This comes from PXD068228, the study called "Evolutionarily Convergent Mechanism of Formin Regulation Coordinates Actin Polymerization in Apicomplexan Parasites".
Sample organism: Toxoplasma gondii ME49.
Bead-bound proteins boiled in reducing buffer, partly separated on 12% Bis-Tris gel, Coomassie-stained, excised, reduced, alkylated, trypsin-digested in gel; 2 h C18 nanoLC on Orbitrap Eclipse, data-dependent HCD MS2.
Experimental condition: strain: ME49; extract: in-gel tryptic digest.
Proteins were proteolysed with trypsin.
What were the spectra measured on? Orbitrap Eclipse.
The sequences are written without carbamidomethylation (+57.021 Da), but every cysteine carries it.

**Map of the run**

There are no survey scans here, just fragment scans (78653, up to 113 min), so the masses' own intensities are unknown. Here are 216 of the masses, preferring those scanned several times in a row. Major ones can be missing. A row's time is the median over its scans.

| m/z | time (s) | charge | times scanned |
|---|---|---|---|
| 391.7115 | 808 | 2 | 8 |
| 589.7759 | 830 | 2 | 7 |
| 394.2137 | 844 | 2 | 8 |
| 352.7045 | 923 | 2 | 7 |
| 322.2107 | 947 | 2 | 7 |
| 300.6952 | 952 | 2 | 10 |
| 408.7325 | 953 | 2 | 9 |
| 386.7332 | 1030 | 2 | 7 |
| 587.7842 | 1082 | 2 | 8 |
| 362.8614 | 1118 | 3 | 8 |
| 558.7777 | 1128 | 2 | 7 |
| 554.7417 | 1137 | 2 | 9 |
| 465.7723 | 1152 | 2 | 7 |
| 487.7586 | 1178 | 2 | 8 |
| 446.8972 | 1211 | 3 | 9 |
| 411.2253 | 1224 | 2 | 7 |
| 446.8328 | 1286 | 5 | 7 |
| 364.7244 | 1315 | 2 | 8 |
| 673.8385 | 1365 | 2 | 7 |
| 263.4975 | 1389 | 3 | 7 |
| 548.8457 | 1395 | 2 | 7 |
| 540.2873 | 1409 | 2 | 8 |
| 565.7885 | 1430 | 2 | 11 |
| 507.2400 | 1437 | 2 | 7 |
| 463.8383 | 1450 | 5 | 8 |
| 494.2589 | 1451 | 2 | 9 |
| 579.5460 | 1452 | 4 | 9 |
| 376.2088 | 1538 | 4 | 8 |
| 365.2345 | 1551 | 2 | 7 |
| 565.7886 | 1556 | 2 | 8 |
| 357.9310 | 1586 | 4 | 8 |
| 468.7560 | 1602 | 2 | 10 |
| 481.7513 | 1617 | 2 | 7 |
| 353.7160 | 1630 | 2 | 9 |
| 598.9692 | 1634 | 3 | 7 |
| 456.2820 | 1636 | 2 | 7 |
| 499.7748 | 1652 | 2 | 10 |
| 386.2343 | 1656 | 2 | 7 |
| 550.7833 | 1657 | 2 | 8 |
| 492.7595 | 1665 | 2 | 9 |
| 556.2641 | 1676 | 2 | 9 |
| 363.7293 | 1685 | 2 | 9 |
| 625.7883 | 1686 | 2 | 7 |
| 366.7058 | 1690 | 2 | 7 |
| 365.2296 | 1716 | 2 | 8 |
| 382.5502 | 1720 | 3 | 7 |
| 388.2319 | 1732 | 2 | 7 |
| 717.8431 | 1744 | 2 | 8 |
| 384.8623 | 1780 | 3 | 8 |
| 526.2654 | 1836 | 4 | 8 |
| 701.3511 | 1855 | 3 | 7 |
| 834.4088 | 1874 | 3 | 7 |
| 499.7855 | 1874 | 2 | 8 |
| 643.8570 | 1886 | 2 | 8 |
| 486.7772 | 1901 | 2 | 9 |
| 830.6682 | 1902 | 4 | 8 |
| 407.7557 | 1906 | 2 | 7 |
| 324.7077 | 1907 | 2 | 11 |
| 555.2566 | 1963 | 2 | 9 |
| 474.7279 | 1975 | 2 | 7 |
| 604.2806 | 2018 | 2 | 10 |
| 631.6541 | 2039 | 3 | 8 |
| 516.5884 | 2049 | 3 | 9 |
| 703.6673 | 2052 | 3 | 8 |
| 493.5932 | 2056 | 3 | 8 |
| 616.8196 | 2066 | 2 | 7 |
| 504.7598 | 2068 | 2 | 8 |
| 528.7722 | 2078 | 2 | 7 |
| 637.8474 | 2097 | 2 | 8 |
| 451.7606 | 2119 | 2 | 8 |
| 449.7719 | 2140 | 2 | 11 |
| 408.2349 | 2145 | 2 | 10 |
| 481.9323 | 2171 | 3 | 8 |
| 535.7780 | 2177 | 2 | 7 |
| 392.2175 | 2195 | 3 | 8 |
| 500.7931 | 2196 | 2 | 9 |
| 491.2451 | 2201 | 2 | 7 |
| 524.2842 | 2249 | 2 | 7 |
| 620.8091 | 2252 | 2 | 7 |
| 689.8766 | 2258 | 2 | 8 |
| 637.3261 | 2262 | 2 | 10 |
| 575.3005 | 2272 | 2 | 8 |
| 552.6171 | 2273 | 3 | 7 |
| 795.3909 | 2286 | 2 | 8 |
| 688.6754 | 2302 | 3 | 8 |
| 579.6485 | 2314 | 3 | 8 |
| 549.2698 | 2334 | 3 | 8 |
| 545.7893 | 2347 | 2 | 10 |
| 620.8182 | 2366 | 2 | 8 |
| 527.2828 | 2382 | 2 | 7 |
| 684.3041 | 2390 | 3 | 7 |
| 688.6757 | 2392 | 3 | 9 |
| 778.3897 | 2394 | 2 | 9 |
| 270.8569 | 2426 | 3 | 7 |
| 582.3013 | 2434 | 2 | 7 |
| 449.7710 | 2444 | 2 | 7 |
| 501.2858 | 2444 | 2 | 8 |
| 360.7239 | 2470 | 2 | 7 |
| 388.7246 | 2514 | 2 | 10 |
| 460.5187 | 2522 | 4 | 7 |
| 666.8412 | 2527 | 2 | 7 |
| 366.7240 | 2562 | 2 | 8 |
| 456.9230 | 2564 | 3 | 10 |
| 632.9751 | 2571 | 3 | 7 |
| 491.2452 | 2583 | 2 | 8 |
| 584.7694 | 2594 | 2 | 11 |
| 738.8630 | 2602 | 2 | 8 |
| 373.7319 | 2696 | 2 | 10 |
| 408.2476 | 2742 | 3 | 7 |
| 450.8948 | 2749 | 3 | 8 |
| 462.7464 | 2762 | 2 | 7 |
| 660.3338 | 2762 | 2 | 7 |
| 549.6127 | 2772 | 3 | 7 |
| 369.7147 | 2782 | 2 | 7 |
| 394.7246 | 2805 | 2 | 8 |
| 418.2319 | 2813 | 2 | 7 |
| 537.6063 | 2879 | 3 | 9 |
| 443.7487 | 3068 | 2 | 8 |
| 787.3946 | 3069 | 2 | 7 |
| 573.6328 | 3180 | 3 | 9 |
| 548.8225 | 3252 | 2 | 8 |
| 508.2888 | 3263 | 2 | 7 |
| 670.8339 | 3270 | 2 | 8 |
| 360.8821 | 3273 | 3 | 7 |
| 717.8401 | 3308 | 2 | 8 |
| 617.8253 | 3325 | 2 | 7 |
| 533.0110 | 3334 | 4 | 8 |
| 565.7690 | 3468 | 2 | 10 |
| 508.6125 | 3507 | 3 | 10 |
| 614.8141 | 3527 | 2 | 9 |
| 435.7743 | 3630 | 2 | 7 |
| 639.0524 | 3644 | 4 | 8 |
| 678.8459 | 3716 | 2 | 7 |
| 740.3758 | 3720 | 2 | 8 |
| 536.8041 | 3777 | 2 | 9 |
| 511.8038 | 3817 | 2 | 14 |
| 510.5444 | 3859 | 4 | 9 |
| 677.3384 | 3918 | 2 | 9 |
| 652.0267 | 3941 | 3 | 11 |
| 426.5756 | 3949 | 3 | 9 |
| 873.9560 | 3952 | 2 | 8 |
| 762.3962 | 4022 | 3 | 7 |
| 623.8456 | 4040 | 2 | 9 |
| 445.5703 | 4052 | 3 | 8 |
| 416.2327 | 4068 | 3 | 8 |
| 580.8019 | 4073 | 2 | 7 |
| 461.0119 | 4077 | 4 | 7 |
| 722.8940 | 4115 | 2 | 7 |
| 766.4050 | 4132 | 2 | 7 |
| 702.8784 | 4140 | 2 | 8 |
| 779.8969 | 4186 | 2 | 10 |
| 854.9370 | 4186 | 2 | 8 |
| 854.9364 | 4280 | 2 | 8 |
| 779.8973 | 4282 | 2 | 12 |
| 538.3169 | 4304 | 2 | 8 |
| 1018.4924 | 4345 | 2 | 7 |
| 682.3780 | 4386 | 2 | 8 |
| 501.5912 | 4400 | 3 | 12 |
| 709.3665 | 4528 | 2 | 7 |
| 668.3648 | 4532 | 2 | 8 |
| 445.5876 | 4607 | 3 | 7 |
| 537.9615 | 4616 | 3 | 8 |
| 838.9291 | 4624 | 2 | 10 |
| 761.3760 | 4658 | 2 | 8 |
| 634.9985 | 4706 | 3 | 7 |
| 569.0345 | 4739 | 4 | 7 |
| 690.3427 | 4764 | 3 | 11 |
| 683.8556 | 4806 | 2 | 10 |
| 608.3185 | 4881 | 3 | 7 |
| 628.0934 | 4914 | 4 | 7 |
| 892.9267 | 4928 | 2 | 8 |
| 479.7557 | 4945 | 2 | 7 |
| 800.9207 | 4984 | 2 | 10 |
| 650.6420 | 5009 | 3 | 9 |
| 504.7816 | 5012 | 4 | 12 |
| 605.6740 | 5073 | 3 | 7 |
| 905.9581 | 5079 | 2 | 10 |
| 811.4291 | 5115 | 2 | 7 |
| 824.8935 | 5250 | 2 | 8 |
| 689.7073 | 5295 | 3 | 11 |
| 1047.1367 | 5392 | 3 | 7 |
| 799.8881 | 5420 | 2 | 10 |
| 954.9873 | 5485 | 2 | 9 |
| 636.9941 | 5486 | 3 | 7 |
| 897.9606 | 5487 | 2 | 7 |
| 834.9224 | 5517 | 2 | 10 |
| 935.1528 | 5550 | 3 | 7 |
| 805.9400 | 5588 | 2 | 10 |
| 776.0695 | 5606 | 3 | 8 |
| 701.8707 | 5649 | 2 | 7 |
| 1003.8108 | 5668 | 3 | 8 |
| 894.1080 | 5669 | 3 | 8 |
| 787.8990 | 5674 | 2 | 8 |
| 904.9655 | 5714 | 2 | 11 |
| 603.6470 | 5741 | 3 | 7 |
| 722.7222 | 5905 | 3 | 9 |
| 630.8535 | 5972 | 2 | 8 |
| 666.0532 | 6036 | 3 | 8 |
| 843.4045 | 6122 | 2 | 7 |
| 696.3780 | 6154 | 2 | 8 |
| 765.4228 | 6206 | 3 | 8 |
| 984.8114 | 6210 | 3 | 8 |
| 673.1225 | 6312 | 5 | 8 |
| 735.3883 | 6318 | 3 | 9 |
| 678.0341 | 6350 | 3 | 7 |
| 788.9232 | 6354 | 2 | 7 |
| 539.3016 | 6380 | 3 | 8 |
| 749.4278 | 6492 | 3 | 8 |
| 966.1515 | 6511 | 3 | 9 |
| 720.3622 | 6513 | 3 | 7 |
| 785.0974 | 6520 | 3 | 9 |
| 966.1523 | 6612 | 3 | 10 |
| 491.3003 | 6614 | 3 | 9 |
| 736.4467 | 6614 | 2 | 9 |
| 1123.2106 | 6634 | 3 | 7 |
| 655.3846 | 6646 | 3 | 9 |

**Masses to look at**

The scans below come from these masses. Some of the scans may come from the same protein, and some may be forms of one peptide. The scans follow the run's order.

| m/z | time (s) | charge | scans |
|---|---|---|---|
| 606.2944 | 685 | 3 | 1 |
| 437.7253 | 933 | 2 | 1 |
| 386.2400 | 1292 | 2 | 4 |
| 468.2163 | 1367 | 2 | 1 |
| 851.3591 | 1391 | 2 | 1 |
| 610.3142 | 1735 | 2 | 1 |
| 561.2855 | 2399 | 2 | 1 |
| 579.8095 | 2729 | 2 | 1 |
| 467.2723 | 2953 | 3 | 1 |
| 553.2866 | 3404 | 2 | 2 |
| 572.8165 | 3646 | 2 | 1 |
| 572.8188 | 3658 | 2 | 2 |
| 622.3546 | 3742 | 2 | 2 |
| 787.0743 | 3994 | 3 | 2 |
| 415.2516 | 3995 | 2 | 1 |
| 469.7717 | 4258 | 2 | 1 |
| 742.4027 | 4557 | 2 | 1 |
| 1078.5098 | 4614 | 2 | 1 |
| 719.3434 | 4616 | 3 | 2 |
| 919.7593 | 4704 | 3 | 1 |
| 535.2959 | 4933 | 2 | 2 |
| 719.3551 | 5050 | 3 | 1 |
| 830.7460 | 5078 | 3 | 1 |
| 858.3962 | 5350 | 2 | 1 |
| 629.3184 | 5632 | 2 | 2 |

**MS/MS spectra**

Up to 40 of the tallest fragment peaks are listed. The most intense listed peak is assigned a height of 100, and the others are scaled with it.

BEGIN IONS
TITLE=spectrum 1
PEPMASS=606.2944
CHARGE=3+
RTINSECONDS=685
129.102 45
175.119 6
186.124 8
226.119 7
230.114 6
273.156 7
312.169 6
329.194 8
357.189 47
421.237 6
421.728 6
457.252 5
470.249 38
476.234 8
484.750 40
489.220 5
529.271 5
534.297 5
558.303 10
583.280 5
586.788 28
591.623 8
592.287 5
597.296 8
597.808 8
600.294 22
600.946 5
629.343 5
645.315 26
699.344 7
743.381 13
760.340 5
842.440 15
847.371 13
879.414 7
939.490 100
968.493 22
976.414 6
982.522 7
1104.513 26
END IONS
Fragment annotation: 175.119 (y(1)), 312.169 (y(3)-NH3), 329.194 (y(3)), 357.189 (b(6)²⁺), 421.237 (b(7)²⁺), 489.220 (y(4)), 529.271 (b(9)²⁺), 586.788 (b(10)²⁺), 600.294 (precursor-H2O³⁺), 645.315 (y(6)), 760.340 (y(7)), 847.371 (y(8)), 976.414 (y(9)), 1104.513 (y(10))
Best hit: RRPTSDKESDGVCPGR (prob. 99%)
Protein: Selenide, water dikinase (TGME49_280560, A0A125YUJ3)

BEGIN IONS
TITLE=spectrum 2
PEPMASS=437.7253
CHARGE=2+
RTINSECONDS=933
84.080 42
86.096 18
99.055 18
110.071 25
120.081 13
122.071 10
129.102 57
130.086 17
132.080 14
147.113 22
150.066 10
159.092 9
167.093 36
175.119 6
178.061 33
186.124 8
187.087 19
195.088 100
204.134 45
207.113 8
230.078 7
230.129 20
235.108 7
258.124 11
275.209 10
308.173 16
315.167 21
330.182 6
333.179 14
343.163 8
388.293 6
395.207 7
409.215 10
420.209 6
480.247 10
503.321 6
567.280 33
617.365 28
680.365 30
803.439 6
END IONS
Fragment annotation: 84.080 (immonium K-NH3), 86.096 (immonium L/I), 110.071 (immonium H), 120.081 (immonium F), 129.102 (y(1)-H2O), 130.086 (y(1)-NH3), 147.113 (y(1)), 167.093 (a(2)), 186.124 (y(2)-H2O), 195.088 (b(2)), 204.134 (y(2)), 207.113 (internal-SF-CO), 235.108 (internal-SF), 308.173 (b(3)), 315.167 (y(3)-H2O), 333.179 (y(3)), 395.207 (b(4)), 409.215 (y(7)²⁺), 480.247 (y(4)), 567.280 (y(5)), 680.365 (y(6))
Best hit: GHISFEGK (prob. 99%)
Protein: Selenide, water dikinase (TGME49_280560, A0A125YUJ3)

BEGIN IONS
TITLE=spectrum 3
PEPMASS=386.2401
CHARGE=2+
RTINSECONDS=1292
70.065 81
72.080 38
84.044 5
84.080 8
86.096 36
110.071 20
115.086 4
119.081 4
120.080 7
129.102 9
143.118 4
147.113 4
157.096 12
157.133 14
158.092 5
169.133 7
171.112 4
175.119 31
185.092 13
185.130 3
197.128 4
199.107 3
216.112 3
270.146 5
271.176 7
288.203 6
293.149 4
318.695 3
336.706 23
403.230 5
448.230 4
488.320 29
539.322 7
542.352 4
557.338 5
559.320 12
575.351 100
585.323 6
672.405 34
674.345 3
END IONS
Fragment annotation: 70.065 (immonium P), 72.080 (immonium V), 86.096 (immonium L/I), 157.096 (internal-PS-CO), 158.092 (y(1)-NH3), 169.133 (a(2)), 175.119 (y(1)), 185.092 (internal-PS), 197.128 (b(2)), 271.176 (y(2)-NH3), 288.203 (y(2)), 336.706 (y(6)²⁺), 488.320 (y(4)), 557.338 (y(5)-H2O), 575.351 (y(5)), 672.405 (y(6))
Best hit: VPSTVLR (prob. 99%)
Protein: Selenide, water dikinase (TGME49_280560, A0A125YUJ3)

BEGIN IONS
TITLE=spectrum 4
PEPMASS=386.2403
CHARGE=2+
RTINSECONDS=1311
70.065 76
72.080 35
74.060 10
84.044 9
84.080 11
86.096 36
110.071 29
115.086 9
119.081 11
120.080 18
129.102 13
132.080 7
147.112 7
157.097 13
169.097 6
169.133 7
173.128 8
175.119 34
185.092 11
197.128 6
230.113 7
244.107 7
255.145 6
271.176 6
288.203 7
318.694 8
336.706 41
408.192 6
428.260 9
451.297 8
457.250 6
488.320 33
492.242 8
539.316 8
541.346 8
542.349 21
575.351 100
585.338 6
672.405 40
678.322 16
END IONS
Same precursor as scan 3 and at about the same time. Recurring here: that scan's b(2), y(1), y(2), y(4), y(5), y(6) and y(6)²⁺.
Fragment annotation: 70.065 (immonium P), 72.080 (immonium V), 74.060 (immonium T), 86.096 (immonium L/I), 157.097 (internal-PS-CO), 169.133 (a(2)), 175.119 (y(1)), 185.092 (internal-PS), 197.128 (b(2)), 271.176 (y(2)-NH3), 288.203 (y(2)), 336.706 (y(6)²⁺), 488.320 (y(4)), 575.351 (y(5)), 672.405 (y(6))
Best hit: VPSTVLR (prob. 99%)
Protein: Selenide, water dikinase (TGME49_280560, A0A125YUJ3)

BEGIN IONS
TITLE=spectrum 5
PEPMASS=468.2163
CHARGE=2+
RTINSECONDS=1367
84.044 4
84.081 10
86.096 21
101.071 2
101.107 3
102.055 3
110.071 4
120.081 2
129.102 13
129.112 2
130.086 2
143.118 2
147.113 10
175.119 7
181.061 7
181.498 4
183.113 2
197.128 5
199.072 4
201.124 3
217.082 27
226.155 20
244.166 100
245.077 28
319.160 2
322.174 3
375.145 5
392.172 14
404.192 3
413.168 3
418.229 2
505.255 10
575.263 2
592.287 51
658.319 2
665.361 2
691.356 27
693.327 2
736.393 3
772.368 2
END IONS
Fragment annotation: 84.044 (immonium E-H2O), 86.096 (immonium L/I), 102.055 (immonium E), 129.112 (immonium R), 175.119 (y(1)), 183.113 (internal-SL-H2O), 201.124 (internal-SL), 217.082 (a(2)), 245.077 (b(2)), 375.145 (y(3)-NH3), 392.172 (y(3)), 413.168 (b(4)-H2O), 505.255 (y(4)), 575.263 (y(5)-NH3), 592.287 (y(5)), 691.356 (y(6))
Best hit: DEVSLGCR (prob. 99%)
Protein: Selenide, water dikinase (TGME49_280560, A0A125YUJ3)

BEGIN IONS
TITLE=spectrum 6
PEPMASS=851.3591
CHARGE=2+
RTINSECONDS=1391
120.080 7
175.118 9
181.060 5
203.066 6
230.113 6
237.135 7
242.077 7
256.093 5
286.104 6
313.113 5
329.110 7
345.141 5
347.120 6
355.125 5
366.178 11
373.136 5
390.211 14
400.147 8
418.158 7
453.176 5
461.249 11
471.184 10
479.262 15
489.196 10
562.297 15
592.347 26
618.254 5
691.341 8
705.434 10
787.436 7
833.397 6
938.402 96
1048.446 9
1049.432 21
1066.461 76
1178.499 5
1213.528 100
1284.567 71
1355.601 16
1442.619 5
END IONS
Fragment annotation: 120.080 (immonium F), 175.118 (y(1)), 203.066 (internal-SD), 230.113 (internal-SAA), 242.077 (b(3)-H2O), 329.110 (b(4)-H2O), 345.141 (internal-DSAA), 347.120 (b(4)), 390.211 (y(4)), 400.147 (b(5)-H2O), 418.158 (b(5)), 461.249 (y(5)), 471.184 (b(6)-H2O), 489.196 (b(6)), 562.297 (y(6)), 618.254 (b(7)-H2O), 691.341 (y(7)), 938.402 (y(9)), 1048.446 (y(10)-H2O), 1049.432 (y(10)-NH3), 1066.461 (y(10)), 1213.528 (y(11)), 1284.567 (y(12)), 1355.601 (y(13))
Best hit: GSDSAAFQSCETAGGTR (prob. 99%)
Protein: Selenide, water dikinase (TGME49_280560, A0A125YUJ3)

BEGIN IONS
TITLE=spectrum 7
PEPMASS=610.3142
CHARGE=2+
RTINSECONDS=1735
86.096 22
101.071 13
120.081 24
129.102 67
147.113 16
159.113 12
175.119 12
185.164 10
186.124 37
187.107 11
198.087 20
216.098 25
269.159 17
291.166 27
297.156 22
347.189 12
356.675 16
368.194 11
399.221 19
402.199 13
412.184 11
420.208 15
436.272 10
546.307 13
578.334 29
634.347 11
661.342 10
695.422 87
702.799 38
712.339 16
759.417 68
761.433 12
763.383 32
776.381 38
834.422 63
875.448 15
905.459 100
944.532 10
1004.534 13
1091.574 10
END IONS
Fragment annotation: 86.096 (immonium L/I), 101.071 (a(2)), 129.102 (y(1)-H2O), 147.113 (y(1)), 186.124 (y(2)-H2O), 187.107 (y(2)-NH3), 198.087 (b(3)-H2O), 216.098 (b(3)), 291.166 (y(3)), 297.156 (b(4)-H2O), 368.194 (b(5)-H2O), 402.199 (y(4)-H2O), 420.208 (y(4)), 634.347 (y(6)), 763.383 (y(7)), 834.422 (y(8)), 905.459 (y(9)), 1004.534 (y(10))
Best hit: GASVAAETLESGK (prob. 99%)
Protein: Selenide, water dikinase (TGME49_280560, A0A125YUJ3)

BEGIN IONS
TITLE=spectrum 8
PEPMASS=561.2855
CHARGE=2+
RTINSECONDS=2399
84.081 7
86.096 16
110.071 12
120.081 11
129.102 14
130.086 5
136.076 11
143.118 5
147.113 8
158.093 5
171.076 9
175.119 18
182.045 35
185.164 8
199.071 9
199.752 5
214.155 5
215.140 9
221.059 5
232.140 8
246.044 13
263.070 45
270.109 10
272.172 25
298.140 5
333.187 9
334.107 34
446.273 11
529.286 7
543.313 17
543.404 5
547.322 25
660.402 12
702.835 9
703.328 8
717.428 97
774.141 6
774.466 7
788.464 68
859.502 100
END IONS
Fragment annotation: 86.096 (immonium L/I), 158.093 (y(1)-NH3), 175.119 (y(1)), 199.071 (b(2)-CH4SO), 215.140 (internal-LT), 232.140 (y(2)), 263.070 (b(2)), 270.109 (b(3)-CH4SO), 333.187 (y(3)), 334.107 (b(3)), 446.273 (y(4)), 529.286 (precursor-CH4SO²⁺), 547.322 (y(5)), 660.402 (y(6)), 717.428 (y(7)), 788.464 (y(8)), 859.502 (y(9))
Best hit: DM[Oxidation]AAGLTITGR (prob. 99%)
Protein: Selenide, water dikinase (TGME49_280560, A0A125YUJ3)

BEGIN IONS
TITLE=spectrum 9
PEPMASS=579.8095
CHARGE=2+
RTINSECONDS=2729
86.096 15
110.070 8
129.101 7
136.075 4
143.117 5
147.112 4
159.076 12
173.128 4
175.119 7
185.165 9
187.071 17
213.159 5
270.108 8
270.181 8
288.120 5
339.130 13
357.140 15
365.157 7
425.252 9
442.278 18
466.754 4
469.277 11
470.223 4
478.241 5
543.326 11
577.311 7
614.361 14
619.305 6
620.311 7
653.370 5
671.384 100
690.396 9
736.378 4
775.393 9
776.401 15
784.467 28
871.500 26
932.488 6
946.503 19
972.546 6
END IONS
Fragment annotation: 86.096 (immonium L/I), 159.076 (a(2)), 175.119 (y(1)), 187.071 (b(2)), 270.108 (b(3)-H2O), 288.120 (b(3)), 357.140 (b(4)-H2O), 425.252 (y(4)-NH3), 442.278 (y(4)), 470.223 (b(5)-H2O), 543.326 (y(5)), 614.361 (y(6)), 653.370 (y(7)-H2O), 671.384 (y(7)), 784.467 (y(8)), 871.500 (y(9)), 972.546 (y(10))
Best hit: DATSLGATPGLR (prob. 99%)
Protein: Selenide, water dikinase (TGME49_280560, A0A125YUJ3)

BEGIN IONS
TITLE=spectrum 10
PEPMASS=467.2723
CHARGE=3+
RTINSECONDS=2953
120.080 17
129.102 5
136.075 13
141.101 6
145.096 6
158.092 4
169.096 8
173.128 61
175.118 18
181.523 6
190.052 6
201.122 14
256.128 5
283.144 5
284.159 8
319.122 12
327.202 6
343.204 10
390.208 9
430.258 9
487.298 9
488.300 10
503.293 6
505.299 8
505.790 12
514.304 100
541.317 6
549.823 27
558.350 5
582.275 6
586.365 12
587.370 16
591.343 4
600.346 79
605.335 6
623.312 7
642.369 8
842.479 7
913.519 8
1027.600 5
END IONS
Fragment annotation: 141.101 (internal-AP-CO), 158.092 (y(1)-NH3), 169.096 (internal-AP), 173.128 (a(2)), 175.118 (y(1)), 201.122 (b(2)), 256.128 (internal-PAS), 284.159 (b(3)-H2O), 430.258 (y(8)²⁺), 505.299 (y(10)-H2O²⁺), 505.790 (y(10)-NH3²⁺), 514.304 (y(10)²⁺), 541.317 (y(5)-NH3), 549.823 (y(11)²⁺), 558.350 (y(5)), 591.343 (y(12)-H2O²⁺), 600.346 (y(12)²⁺), 642.369 (y(6)-NH3), 842.479 (y(8)-NH3), 913.519 (y(9)-NH3), 1027.600 (y(10))
Best hit: SLTAPASLTGGLRR (prob. 90%)
Protein: Selenide, water dikinase (TGME49_280560, A0A125YUJ3)

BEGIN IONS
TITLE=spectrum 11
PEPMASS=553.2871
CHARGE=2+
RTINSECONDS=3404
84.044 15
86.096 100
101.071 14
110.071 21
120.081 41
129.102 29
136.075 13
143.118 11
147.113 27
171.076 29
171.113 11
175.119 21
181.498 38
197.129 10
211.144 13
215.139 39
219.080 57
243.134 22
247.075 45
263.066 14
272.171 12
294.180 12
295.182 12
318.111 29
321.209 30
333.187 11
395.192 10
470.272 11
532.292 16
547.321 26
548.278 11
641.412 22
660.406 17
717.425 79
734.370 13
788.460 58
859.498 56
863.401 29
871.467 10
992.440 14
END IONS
Compared with scan 8, this peptide measures about 16.00 Da lighter. Recurring here: scan 8's y(1), y(3), y(5), y(6), y(7), y(8) and y(9). Shifted by that mass: scan 8's b(2) to 247.075, b(3) to 318.111.
Fragment annotation: 86.096 (immonium L/I), 143.118 (internal-GL-CO), 171.113 (internal-GL), 175.119 (y(1)), 197.129 (internal-LT-H2O), 215.139 (internal-LT), 219.080 (a(2)), 247.075 (b(2)), 318.111 (b(3)), 333.187 (y(3)), 547.321 (y(5)), 660.406 (y(6)), 717.425 (y(7)), 788.460 (y(8)), 859.498 (y(9))
Best hit: DMAAGLTITGR (prob. 99%)
Protein: Selenide, water dikinase (TGME49_280560, A0A125YUJ3)

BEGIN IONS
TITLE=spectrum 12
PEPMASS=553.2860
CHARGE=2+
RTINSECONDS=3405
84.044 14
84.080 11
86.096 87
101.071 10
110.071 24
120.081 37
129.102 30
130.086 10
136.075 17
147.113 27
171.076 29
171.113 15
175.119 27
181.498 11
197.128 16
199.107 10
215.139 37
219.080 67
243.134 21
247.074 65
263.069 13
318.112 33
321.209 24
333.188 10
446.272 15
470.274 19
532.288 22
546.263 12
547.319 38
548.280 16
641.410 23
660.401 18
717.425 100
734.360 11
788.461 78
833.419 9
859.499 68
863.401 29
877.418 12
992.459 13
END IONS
Same precursor as scan 11 and at about the same time. Shared peaks include that scan's b(3), y(1), y(3), y(5), y(6), y(7), y(8) and y(9).
Fragment annotation: 86.096 (immonium L/I), 171.113 (internal-GL), 175.119 (y(1)), 197.128 (internal-LT-H2O), 215.139 (internal-LT), 219.080 (a(2)), 247.074 (b(2)), 318.112 (b(3)), 333.188 (y(3)), 446.272 (y(4)), 547.319 (y(5)), 660.401 (y(6)), 717.425 (y(7)), 788.461 (y(8)), 859.499 (y(9))
Best hit: DMAAGLTITGR (prob. 99%)
Protein: Selenide, water dikinase (TGME49_280560, A0A125YUJ3)

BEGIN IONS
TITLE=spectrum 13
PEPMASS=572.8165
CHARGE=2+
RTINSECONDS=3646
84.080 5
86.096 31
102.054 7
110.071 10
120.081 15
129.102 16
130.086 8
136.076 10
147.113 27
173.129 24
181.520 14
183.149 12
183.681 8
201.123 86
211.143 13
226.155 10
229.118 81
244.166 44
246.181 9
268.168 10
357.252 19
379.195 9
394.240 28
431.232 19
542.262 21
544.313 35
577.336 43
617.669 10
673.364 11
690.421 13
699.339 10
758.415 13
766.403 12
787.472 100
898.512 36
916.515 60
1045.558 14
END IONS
Fragment annotation: 84.080 (immonium K-NH3), 86.096 (immonium L/I), 102.054 (immonium E), 129.102 (y(1)-H2O), 130.086 (y(1)-NH3), 136.076 (immonium Y), 147.113 (y(1)), 183.149 (internal-PI-CO), 201.123 (a(2)), 211.143 (internal-PI), 226.155 (y(2)-H2O), 229.118 (b(2)), 244.166 (y(2)), 268.168 (internal-PIG), 357.252 (y(3)), 394.240 (y(7)²⁺), 431.232 (internal-PIGY), 544.313 (internal-PIGYL), 577.336 (y(5)), 690.421 (y(6)), 787.472 (y(7)), 898.512 (y(8)-H2O), 916.515 (y(8)), 1045.558 (y(9))
Best hit: VEEPIGYLPK (prob. 99%)
Protein: Selenide, water dikinase (TGME49_280560, A0A125YUJ3)

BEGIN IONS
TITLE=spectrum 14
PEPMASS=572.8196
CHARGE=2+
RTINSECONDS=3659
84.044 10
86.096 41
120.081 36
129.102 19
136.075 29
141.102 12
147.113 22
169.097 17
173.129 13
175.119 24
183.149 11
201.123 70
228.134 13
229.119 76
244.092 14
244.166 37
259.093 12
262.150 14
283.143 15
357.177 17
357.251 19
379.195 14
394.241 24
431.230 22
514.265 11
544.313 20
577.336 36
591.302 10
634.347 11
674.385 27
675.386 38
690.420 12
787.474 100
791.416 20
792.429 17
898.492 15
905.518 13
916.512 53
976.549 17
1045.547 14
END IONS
The same precursor as scan 13 and at about the same time. Recurring here: that scan's y(1), y(2), y(3), y(5), y(6), y(7), y(7)²⁺ and y(8).
Fragment annotation: 84.044 (immonium E-H2O), 86.096 (immonium L/I), 129.102 (y(1)-H2O), 136.075 (immonium Y), 147.113 (y(1)), 201.123 (a(2)), 229.119 (b(2)), 244.166 (y(2)), 259.093 (internal-EE), 357.251 (y(3)), 394.241 (y(7)²⁺), 431.230 (internal-PIGY), 544.313 (internal-PIGYL), 577.336 (y(5)), 690.420 (y(6)), 787.474 (y(7)), 916.512 (y(8))
Best hit: VEEPIGYLPK (prob. 90%)
Protein: Selenide, water dikinase (TGME49_280560, A0A125YUJ3)

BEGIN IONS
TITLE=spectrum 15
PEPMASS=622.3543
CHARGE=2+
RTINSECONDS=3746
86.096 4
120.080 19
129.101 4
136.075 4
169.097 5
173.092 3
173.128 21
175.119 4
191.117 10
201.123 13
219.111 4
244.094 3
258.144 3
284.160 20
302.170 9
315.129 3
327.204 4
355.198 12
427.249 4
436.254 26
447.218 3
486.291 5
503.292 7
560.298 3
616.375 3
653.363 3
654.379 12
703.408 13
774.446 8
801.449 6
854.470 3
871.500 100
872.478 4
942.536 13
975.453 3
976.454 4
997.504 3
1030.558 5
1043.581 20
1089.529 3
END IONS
Compared with scan 10, this peptide measures about 156.10 Da lighter. The peaks in common include scan 10's b(2) and y(1). Shifted by that mass, divided by the ion's charge: that scan's y(10) to 871.500 (y(9) here), y(10)²⁺ to 436.254 (y(9)²⁺ here).
Fragment annotation: 86.096 (immonium L/I), 169.097 (internal-AP), 173.092 (internal-TA), 173.128 (a(2)), 175.119 (y(1)), 201.123 (b(2)), 284.160 (b(3)-H2O), 302.170 (b(3)), 355.198 (b(4)-H2O), 427.249 (y(9)-H2O²⁺), 436.254 (y(9)²⁺), 503.292 (y(5)), 616.375 (y(6)), 703.408 (y(7)), 774.446 (y(8)), 854.470 (y(9)-NH3), 871.500 (y(9)), 942.536 (y(10)), 1043.581 (y(11))
Best hit: SLTAPASLTGGLR (prob. 99%)
Protein: Selenide, water dikinase (TGME49_280560, A0A125YUJ3)

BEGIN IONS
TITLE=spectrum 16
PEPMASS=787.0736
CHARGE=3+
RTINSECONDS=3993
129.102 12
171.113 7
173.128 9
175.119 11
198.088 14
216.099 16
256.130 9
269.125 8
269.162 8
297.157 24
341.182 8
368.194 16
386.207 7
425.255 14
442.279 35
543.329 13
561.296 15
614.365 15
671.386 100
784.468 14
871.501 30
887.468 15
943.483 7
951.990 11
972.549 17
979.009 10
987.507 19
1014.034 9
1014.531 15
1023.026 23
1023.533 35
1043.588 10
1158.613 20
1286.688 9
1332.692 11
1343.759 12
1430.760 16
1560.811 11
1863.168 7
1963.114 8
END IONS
Against scan 9, the neutral mass is about 1200.59 Da heavier. Recurring here: scan 9's y(1), y(4), y(5), y(6), y(7), y(8), y(9) and y(10).
Fragment annotation: 171.113 (internal-VA), 175.119 (y(1)), 198.088 (b(3)-H2O), 216.099 (b(3)), 256.130 (internal-TPG), 297.157 (b(4)-H2O), 368.194 (b(5)-H2O), 386.207 (b(5)), 425.255 (y(4)-NH3), 442.279 (y(4)), 543.329 (y(5)), 614.365 (y(6)), 671.386 (y(7)), 784.468 (y(8)), 871.501 (y(9)), 887.468 (y(18)²⁺), 943.483 (y(19)-NH3²⁺), 951.990 (y(19)²⁺), 972.549 (y(10)), 979.009 (y(20)-NH3²⁺), 987.507 (y(20)²⁺), 1014.034 (y(21)-H2O²⁺), 1014.531 (y(21)-H2O²⁺ iso1), 1023.026 (y(21)²⁺), 1023.533 (y(21)²⁺ iso1), 1043.588 (y(11)), 1158.613 (y(12)), 1430.760 (y(15))
Best hit: GASVAAETLESGKDATSLGATPGLR (prob. 99%)
Protein: Selenide, water dikinase (TGME49_280560, A0A125YUJ3)

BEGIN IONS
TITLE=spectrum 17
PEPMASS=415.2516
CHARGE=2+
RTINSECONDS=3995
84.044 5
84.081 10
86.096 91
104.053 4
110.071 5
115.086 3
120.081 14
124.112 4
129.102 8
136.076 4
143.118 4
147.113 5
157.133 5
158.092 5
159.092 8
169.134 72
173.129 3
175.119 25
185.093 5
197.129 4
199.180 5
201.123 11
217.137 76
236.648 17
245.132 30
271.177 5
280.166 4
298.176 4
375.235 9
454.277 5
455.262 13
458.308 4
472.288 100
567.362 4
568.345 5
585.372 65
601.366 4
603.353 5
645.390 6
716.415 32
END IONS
Fragment annotation: 86.096 (immonium L/I), 104.053 (immonium M), 158.092 (y(1)-NH3), 173.129 (internal-SL-CO), 175.119 (y(1)), 185.093 (internal-PS), 201.123 (internal-SL), 217.137 (a(2)), 236.648 (y(4)²⁺), 245.132 (b(2)), 271.177 (y(2)-NH3), 280.166 (internal-LPS-H2O), 298.176 (internal-LPS), 375.235 (y(3)), 454.277 (y(4)-H2O), 472.288 (y(4)), 567.362 (y(5)-H2O), 568.345 (y(5)-NH3), 585.372 (y(5)), 716.415 (y(6))
Best hit: LMLPSLR (prob. 99%)
Protein: Selenide, water dikinase (TGME49_280560, A0A125YUJ3)

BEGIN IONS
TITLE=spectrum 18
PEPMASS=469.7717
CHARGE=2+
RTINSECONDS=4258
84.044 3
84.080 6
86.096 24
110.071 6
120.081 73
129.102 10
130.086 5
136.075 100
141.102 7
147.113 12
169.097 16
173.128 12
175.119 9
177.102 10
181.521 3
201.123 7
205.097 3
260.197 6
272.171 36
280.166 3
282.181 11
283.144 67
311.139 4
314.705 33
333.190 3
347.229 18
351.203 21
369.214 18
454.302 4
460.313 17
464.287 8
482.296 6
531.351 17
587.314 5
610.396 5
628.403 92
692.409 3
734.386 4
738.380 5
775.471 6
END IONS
Fragment annotation: 84.080 (immonium K-NH3), 86.096 (immonium L/I), 120.081 (immonium F), 129.102 (y(1)-H2O), 130.086 (y(1)-NH3), 136.075 (immonium Y), 141.102 (internal-PA-CO), 147.113 (y(1)), 169.097 (internal-PA), 173.128 (internal-LS-CO), 201.123 (internal-LS), 260.197 (y(2)), 282.181 (internal-PAL), 283.144 (a(2)), 311.139 (b(2)), 314.705 (y(6)²⁺), 347.229 (y(3)), 369.214 (internal-PALS), 460.313 (y(4)), 482.296 (internal-PALSL), 531.351 (y(5)), 610.396 (y(6)-H2O), 628.403 (y(6)), 775.471 (y(7))
Best hit: YFPALSLK (prob. 99%)
Protein: Selenide, water dikinase (TGME49_280560, A0A125YUJ3)

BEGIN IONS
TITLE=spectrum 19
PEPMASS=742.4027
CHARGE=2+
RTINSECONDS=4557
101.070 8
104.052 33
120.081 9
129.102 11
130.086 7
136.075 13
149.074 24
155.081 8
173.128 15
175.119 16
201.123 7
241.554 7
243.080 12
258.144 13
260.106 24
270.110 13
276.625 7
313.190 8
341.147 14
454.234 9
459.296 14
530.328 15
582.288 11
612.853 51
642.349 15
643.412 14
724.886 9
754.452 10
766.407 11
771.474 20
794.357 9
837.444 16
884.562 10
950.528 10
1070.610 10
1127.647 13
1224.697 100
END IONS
Fragment annotation: 101.070 (immonium Q), 104.052 (immonium M), 129.102 (y(1)-H2O), 130.086 (y(1)-NH3), 155.081 (internal-PG), 243.080 (b(2)-NH3), 258.144 (y(2)-NH3), 260.106 (b(2)), 270.110 (internal-PGD), 313.190 (internal-ALQ), 341.147 (internal-PGDA), 454.234 (internal-PGDAL), 459.296 (y(4)), 530.328 (y(5)), 582.288 (internal-PGDALQ), 612.853 (y(12)²⁺), 643.412 (y(6)), 754.452 (y(7)-NH3), 771.474 (y(7)), 884.562 (y(8)), 1070.610 (y(10)), 1127.647 (y(11)), 1224.697 (y(12))
Best hit: MQPGDALQLAALQK (prob. 99%)
Protein: Selenide, water dikinase (TGME49_280560, A0A125YUJ3)

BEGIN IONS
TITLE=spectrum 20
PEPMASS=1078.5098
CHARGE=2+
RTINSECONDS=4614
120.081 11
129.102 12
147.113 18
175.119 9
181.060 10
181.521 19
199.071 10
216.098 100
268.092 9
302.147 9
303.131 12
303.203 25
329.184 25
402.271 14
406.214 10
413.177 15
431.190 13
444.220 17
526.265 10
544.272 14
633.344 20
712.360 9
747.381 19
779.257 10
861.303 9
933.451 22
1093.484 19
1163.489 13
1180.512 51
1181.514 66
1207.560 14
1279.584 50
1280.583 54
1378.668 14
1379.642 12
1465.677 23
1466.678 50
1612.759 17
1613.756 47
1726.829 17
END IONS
Fragment annotation: 120.081 (immonium F), 129.102 (y(1)-H2O), 147.113 (y(1)), 199.071 (b(2)-NH3), 216.098 (b(2)), 303.131 (b(3)), 303.203 (y(3)), 329.184 (internal-SQL), 402.271 (y(4)), 413.177 (b(4)-H2O), 431.190 (b(4)), 526.265 (b(5)-H2O), 544.272 (b(5)), 633.344 (y(6)), 747.381 (y(7)), 933.451 (y(9)), 1093.484 (y(10)), 1163.489 (y(11)-NH3), 1180.512 (y(11)), 1181.514 (y(11) iso1), 1279.584 (y(12)), 1280.583 (b(12)), 1378.668 (y(13)), 1465.677 (y(14)), 1612.759 (y(15))
Best hit: SQSQLFSVVSCGENCAVGVK (prob. 99%)
Protein: Selenide, water dikinase (TGME49_280560, A0A125YUJ3)

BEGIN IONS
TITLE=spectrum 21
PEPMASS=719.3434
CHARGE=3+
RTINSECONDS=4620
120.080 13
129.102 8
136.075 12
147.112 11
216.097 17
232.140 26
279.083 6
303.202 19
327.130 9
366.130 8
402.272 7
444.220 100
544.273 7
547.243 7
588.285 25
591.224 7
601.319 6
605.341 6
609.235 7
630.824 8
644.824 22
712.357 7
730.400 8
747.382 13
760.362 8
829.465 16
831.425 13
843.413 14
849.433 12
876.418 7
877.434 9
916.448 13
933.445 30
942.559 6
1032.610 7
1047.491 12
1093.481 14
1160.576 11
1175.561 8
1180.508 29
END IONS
Same neutral mass as scan 20, in a different charge state and at about the same time. The peaks in common include scan 20's b(5), y(1), y(3), y(4), y(7), y(9), y(10) and y(11).
Fragment annotation: 120.080 (immonium F), 129.102 (y(1)-H2O), 147.112 (y(1)), 216.097 (b(2)), 303.202 (y(3)), 402.272 (y(4)), 544.273 (b(5)), 547.243 (y(10)²⁺), 747.382 (y(7)), 760.362 (b(7)-H2O), 876.418 (y(8)), 877.434 (b(8)), 933.445 (y(9)), 1093.481 (y(10)), 1180.508 (y(11))
Best hit: SQSQLFSVVSCGENCAVGVK (prob. 99%)
Protein: Selenide, water dikinase (TGME49_280560, A0A125YUJ3)

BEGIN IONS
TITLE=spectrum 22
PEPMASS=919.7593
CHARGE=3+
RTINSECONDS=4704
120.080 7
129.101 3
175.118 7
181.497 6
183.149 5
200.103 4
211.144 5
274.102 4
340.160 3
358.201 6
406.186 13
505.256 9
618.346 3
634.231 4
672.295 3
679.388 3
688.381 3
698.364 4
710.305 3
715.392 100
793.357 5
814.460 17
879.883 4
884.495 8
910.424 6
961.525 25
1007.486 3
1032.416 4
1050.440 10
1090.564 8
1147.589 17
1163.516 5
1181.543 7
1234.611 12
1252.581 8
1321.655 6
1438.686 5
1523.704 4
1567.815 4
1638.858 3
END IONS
Fragment annotation: 120.080 (immonium F), 175.118 (y(1)), 183.149 (internal-PL-CO), 200.103 (b(3)), 211.144 (internal-PL), 274.102 (internal-SEG), 340.160 (b(5)-H2O), 358.201 (y(6)²⁺), 406.186 (y(3)), 505.256 (y(4)), 618.346 (y(5)), 672.295 (b(9)-H2O), 698.364 (y(6)-NH3), 715.392 (y(6)), 814.460 (y(7)), 961.525 (y(8)), 1032.416 (b(13)-H2O), 1050.440 (b(13)), 1090.564 (y(9)), 1147.589 (y(10)), 1163.516 (b(14)), 1234.611 (y(11)), 1321.655 (y(12)), 1523.704 (y(14))
Best hit: AAGASSSASSSEGIADSSSGEFVPLVCAR (prob. 99%)
Protein: Selenide, water dikinase (TGME49_280560, A0A125YUJ3)

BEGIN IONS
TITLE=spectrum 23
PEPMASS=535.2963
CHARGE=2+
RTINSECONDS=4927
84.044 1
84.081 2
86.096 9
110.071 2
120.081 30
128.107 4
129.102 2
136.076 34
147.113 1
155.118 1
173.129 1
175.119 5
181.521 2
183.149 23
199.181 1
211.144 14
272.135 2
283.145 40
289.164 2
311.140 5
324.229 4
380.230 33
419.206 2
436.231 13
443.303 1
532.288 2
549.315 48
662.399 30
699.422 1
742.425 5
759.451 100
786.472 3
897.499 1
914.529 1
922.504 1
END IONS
Fragment annotation: 86.096 (immonium L/I), 120.081 (immonium F), 136.076 (immonium Y), 175.119 (y(1)), 183.149 (internal-PL-CO), 211.144 (internal-PL), 272.135 (y(2)-NH3), 283.145 (a(2)), 289.164 (y(2)), 311.140 (b(2)), 324.229 (internal-PLL), 380.230 (y(6)²⁺), 419.206 (y(3)-NH3), 436.231 (y(3)), 532.288 (y(4)-NH3), 549.315 (y(4)), 662.399 (y(5)), 742.425 (y(6)-NH3), 759.451 (y(6))
Best hit: FYPLLFNR (prob. 99%)
Protein: Selenide, water dikinase (TGME49_280560, A0A125YUJ3)

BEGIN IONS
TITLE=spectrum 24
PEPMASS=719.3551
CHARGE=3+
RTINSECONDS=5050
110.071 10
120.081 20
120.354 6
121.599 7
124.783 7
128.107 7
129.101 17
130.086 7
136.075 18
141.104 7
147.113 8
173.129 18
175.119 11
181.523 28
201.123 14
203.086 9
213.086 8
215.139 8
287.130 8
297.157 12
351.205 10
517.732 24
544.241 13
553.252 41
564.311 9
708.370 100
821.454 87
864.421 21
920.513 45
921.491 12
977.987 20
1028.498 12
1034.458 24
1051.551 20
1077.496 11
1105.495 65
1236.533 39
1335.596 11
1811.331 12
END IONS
Fragment annotation: 120.081 (immonium F), 136.075 (immonium Y), 173.129 (internal-SI-CO), 175.119 (y(1)), 201.123 (internal-SI), 203.086 (internal-AM), 287.130 (y(2)-NH3), 517.732 (b(9)²⁺), 544.241 (b(10)-H2O²⁺), 553.252 (b(10)²⁺), 564.311 (y(4)), 708.370 (y(6)), 821.454 (y(7)), 920.513 (y(8)), 1034.458 (b(9)), 1051.551 (y(9)), 1077.496 (a(10)), 1105.495 (b(10)), 1236.533 (b(11)), 1335.596 (b(12))
Best hit: LREEGGYDNAMVIGSIFER (prob. 90%)
Protein: Selenide, water dikinase (TGME49_280560, A0A125YUJ3)

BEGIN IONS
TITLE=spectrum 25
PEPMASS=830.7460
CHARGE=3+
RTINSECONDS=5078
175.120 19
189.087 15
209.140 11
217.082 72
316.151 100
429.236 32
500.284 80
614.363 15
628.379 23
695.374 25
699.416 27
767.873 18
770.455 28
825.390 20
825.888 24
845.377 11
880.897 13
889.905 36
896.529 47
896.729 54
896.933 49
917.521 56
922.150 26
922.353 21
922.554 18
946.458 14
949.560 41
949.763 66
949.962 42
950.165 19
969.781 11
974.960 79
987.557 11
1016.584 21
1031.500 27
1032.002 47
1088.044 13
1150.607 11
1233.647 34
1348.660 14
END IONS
Fragment annotation: 175.120 (y(1)), 189.087 (a(2)), 217.082 (b(2)), 316.151 (b(3)), 429.236 (b(4)), 500.284 (y(4)), 628.379 (y(5)), 699.416 (y(6)), 767.873 (y(14)²⁺), 770.455 (y(7)), 825.390 (y(15)²⁺), 825.888 (y(15)²⁺ iso1), 880.897 (y(16)-H2O²⁺), 889.905 (y(16)²⁺), 917.521 (y(8)), 974.960 (y(18)²⁺), 1016.584 (y(9)), 1031.500 (y(19)²⁺), 1032.002 (y(19)²⁺ iso1), 1088.044 (y(20)²⁺), 1233.647 (y(11)), 1348.660 (y(12))
Best hit: SEVLLGLEDADDGCVFAAKPVER (prob. 99%)
Protein: Selenide, water dikinase (TGME49_280560, A0A125YUJ3)

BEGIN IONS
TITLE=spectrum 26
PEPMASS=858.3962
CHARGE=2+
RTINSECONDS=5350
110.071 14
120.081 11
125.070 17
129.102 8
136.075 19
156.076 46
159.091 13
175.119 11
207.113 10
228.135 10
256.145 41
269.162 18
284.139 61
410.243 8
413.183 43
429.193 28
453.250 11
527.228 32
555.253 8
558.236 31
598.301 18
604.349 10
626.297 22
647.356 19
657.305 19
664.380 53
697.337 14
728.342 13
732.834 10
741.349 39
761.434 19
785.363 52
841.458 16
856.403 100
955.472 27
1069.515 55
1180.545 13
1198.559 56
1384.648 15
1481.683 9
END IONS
Fragment annotation: 110.071 (immonium H), 136.075 (immonium Y), 156.076 (y(1)), 159.091 (immonium W), 207.113 (a(2)), 228.135 (internal-VAG), 256.145 (internal-PW-CO), 269.162 (y(2)), 284.139 (internal-PW), 413.183 (internal-PWE), 429.193 (y(3)), 527.228 (internal-PWEN), 558.236 (y(4)), 626.297 (internal-PWENV), 657.305 (y(5)), 697.337 (internal-PWENVA), 728.342 (y(6)), 732.834 (y(13)-NH3²⁺), 741.349 (y(13)²⁺), 785.363 (y(7)), 856.403 (y(8)), 955.472 (y(9)), 1069.515 (y(10)), 1180.545 (y(11)-H2O), 1198.559 (y(11)), 1384.648 (y(12)), 1481.683 (y(13))
Best hit: YAPWENVAGAVECLH (prob. 99%)
Protein: Selenide, water dikinase (TGME49_280560, A0A125YUJ3)

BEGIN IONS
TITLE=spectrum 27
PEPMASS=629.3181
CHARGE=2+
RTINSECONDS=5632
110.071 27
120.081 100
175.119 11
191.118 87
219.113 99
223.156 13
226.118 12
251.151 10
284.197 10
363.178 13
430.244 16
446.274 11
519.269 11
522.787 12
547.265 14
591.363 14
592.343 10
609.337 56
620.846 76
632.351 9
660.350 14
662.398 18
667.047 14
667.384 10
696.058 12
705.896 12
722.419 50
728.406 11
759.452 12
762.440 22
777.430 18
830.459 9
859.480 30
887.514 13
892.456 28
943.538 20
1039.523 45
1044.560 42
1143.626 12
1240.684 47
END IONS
Fragment annotation: 120.081 (immonium F), 175.119 (y(1)), 191.118 (a(2)), 219.113 (b(2)), 591.363 (y(5)), 662.398 (y(6)), 777.430 (y(7)), 892.456 (y(8)), 1039.523 (y(9))
Best hit: AFFDDAFVLGR (prob. 99%)
Protein: Selenide, water dikinase (TGME49_280560, A0A125YUJ3)

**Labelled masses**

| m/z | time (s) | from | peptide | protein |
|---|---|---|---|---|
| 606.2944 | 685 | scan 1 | RRPTSDKESDGVCPGR | Selenide, water dikinase (A0A125YUJ3) |
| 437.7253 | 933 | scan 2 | GHISFEGK | Selenide, water dikinase (A0A125YUJ3) |
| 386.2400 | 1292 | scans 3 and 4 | VPSTVLR | Selenide, water dikinase (A0A125YUJ3) |
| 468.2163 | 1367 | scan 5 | DEVSLGCR | Selenide, water dikinase (A0A125YUJ3) |
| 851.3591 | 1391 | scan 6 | GSDSAAFQSCETAGGTR | Selenide, water dikinase (A0A125YUJ3) |
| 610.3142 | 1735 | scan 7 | GASVAAETLESGK | Selenide, water dikinase (A0A125YUJ3) |
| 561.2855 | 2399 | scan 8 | DM[Oxidation]AAGLTITGR | Selenide, water dikinase (A0A125YUJ3) |
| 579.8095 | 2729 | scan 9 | DATSLGATPGLR | Selenide, water dikinase (A0A125YUJ3) |
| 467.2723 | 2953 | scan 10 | SLTAPASLTGGLRR | Selenide, water dikinase (A0A125YUJ3) |
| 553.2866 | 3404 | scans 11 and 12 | DMAAGLTITGR | Selenide, water dikinase (A0A125YUJ3) |
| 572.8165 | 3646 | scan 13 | VEEPIGYLPK | Selenide, water dikinase (A0A125YUJ3) |
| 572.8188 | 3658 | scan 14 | VEEPIGYLPK | Selenide, water dikinase (A0A125YUJ3) |
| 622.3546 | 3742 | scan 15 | SLTAPASLTGGLR | Selenide, water dikinase (A0A125YUJ3) |
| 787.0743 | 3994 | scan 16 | GASVAAETLESGKDATSLGATPGLR | Selenide, water dikinase (A0A125YUJ3) |
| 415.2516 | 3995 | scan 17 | LMLPSLR | Selenide, water dikinase (A0A125YUJ3) |
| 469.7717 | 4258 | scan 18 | YFPALSLK | Selenide, water dikinase (A0A125YUJ3) |
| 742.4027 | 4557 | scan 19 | MQPGDALQLAALQK | Selenide, water dikinase (A0A125YUJ3) |
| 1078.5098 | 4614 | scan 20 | SQSQLFSVVSCGENCAVGVK | Selenide, water dikinase (A0A125YUJ3) |
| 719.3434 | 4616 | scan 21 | SQSQLFSVVSCGENCAVGVK | Selenide, water dikinase (A0A125YUJ3) |
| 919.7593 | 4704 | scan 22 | AAGASSSASSSEGIADSSSGEFVPLVCAR | Selenide, water dikinase (A0A125YUJ3) |
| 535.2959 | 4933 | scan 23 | FYPLLFNR | Selenide, water dikinase (A0A125YUJ3) |
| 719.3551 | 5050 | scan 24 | LREEGGYDNAMVIGSIFER | Selenide, water dikinase (A0A125YUJ3) |
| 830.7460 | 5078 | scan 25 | SEVLLGLEDADDGCVFAAKPVER | Selenide, water dikinase (A0A125YUJ3) |
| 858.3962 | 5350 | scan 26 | YAPWENVAGAVECLH | Selenide, water dikinase (A0A125YUJ3) |
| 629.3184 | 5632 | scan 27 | AFFDDAFVLGR | Selenide, water dikinase (A0A125YUJ3) |

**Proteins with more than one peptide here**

- Scans 1, 2, 3, 4, 5, 6, 7, 8, 9, 10, 11, 12, 13, 14, 15, 16, 17, 18, 19, 20, 21, 22, 23, 24, 25, 26 and 27: 22 peptides of Selenide, water dikinase (TGME49_280560, A0A125YUJ3). These scans cover residues 553-580, 614-627, 632-648, 704-711, 745-751, 777-815, 823-869, 898-908, 974-984, 1011-1020, 1124-1159, 1183-1190, 1247-1265 and 1284-1298 of its 1298 residues.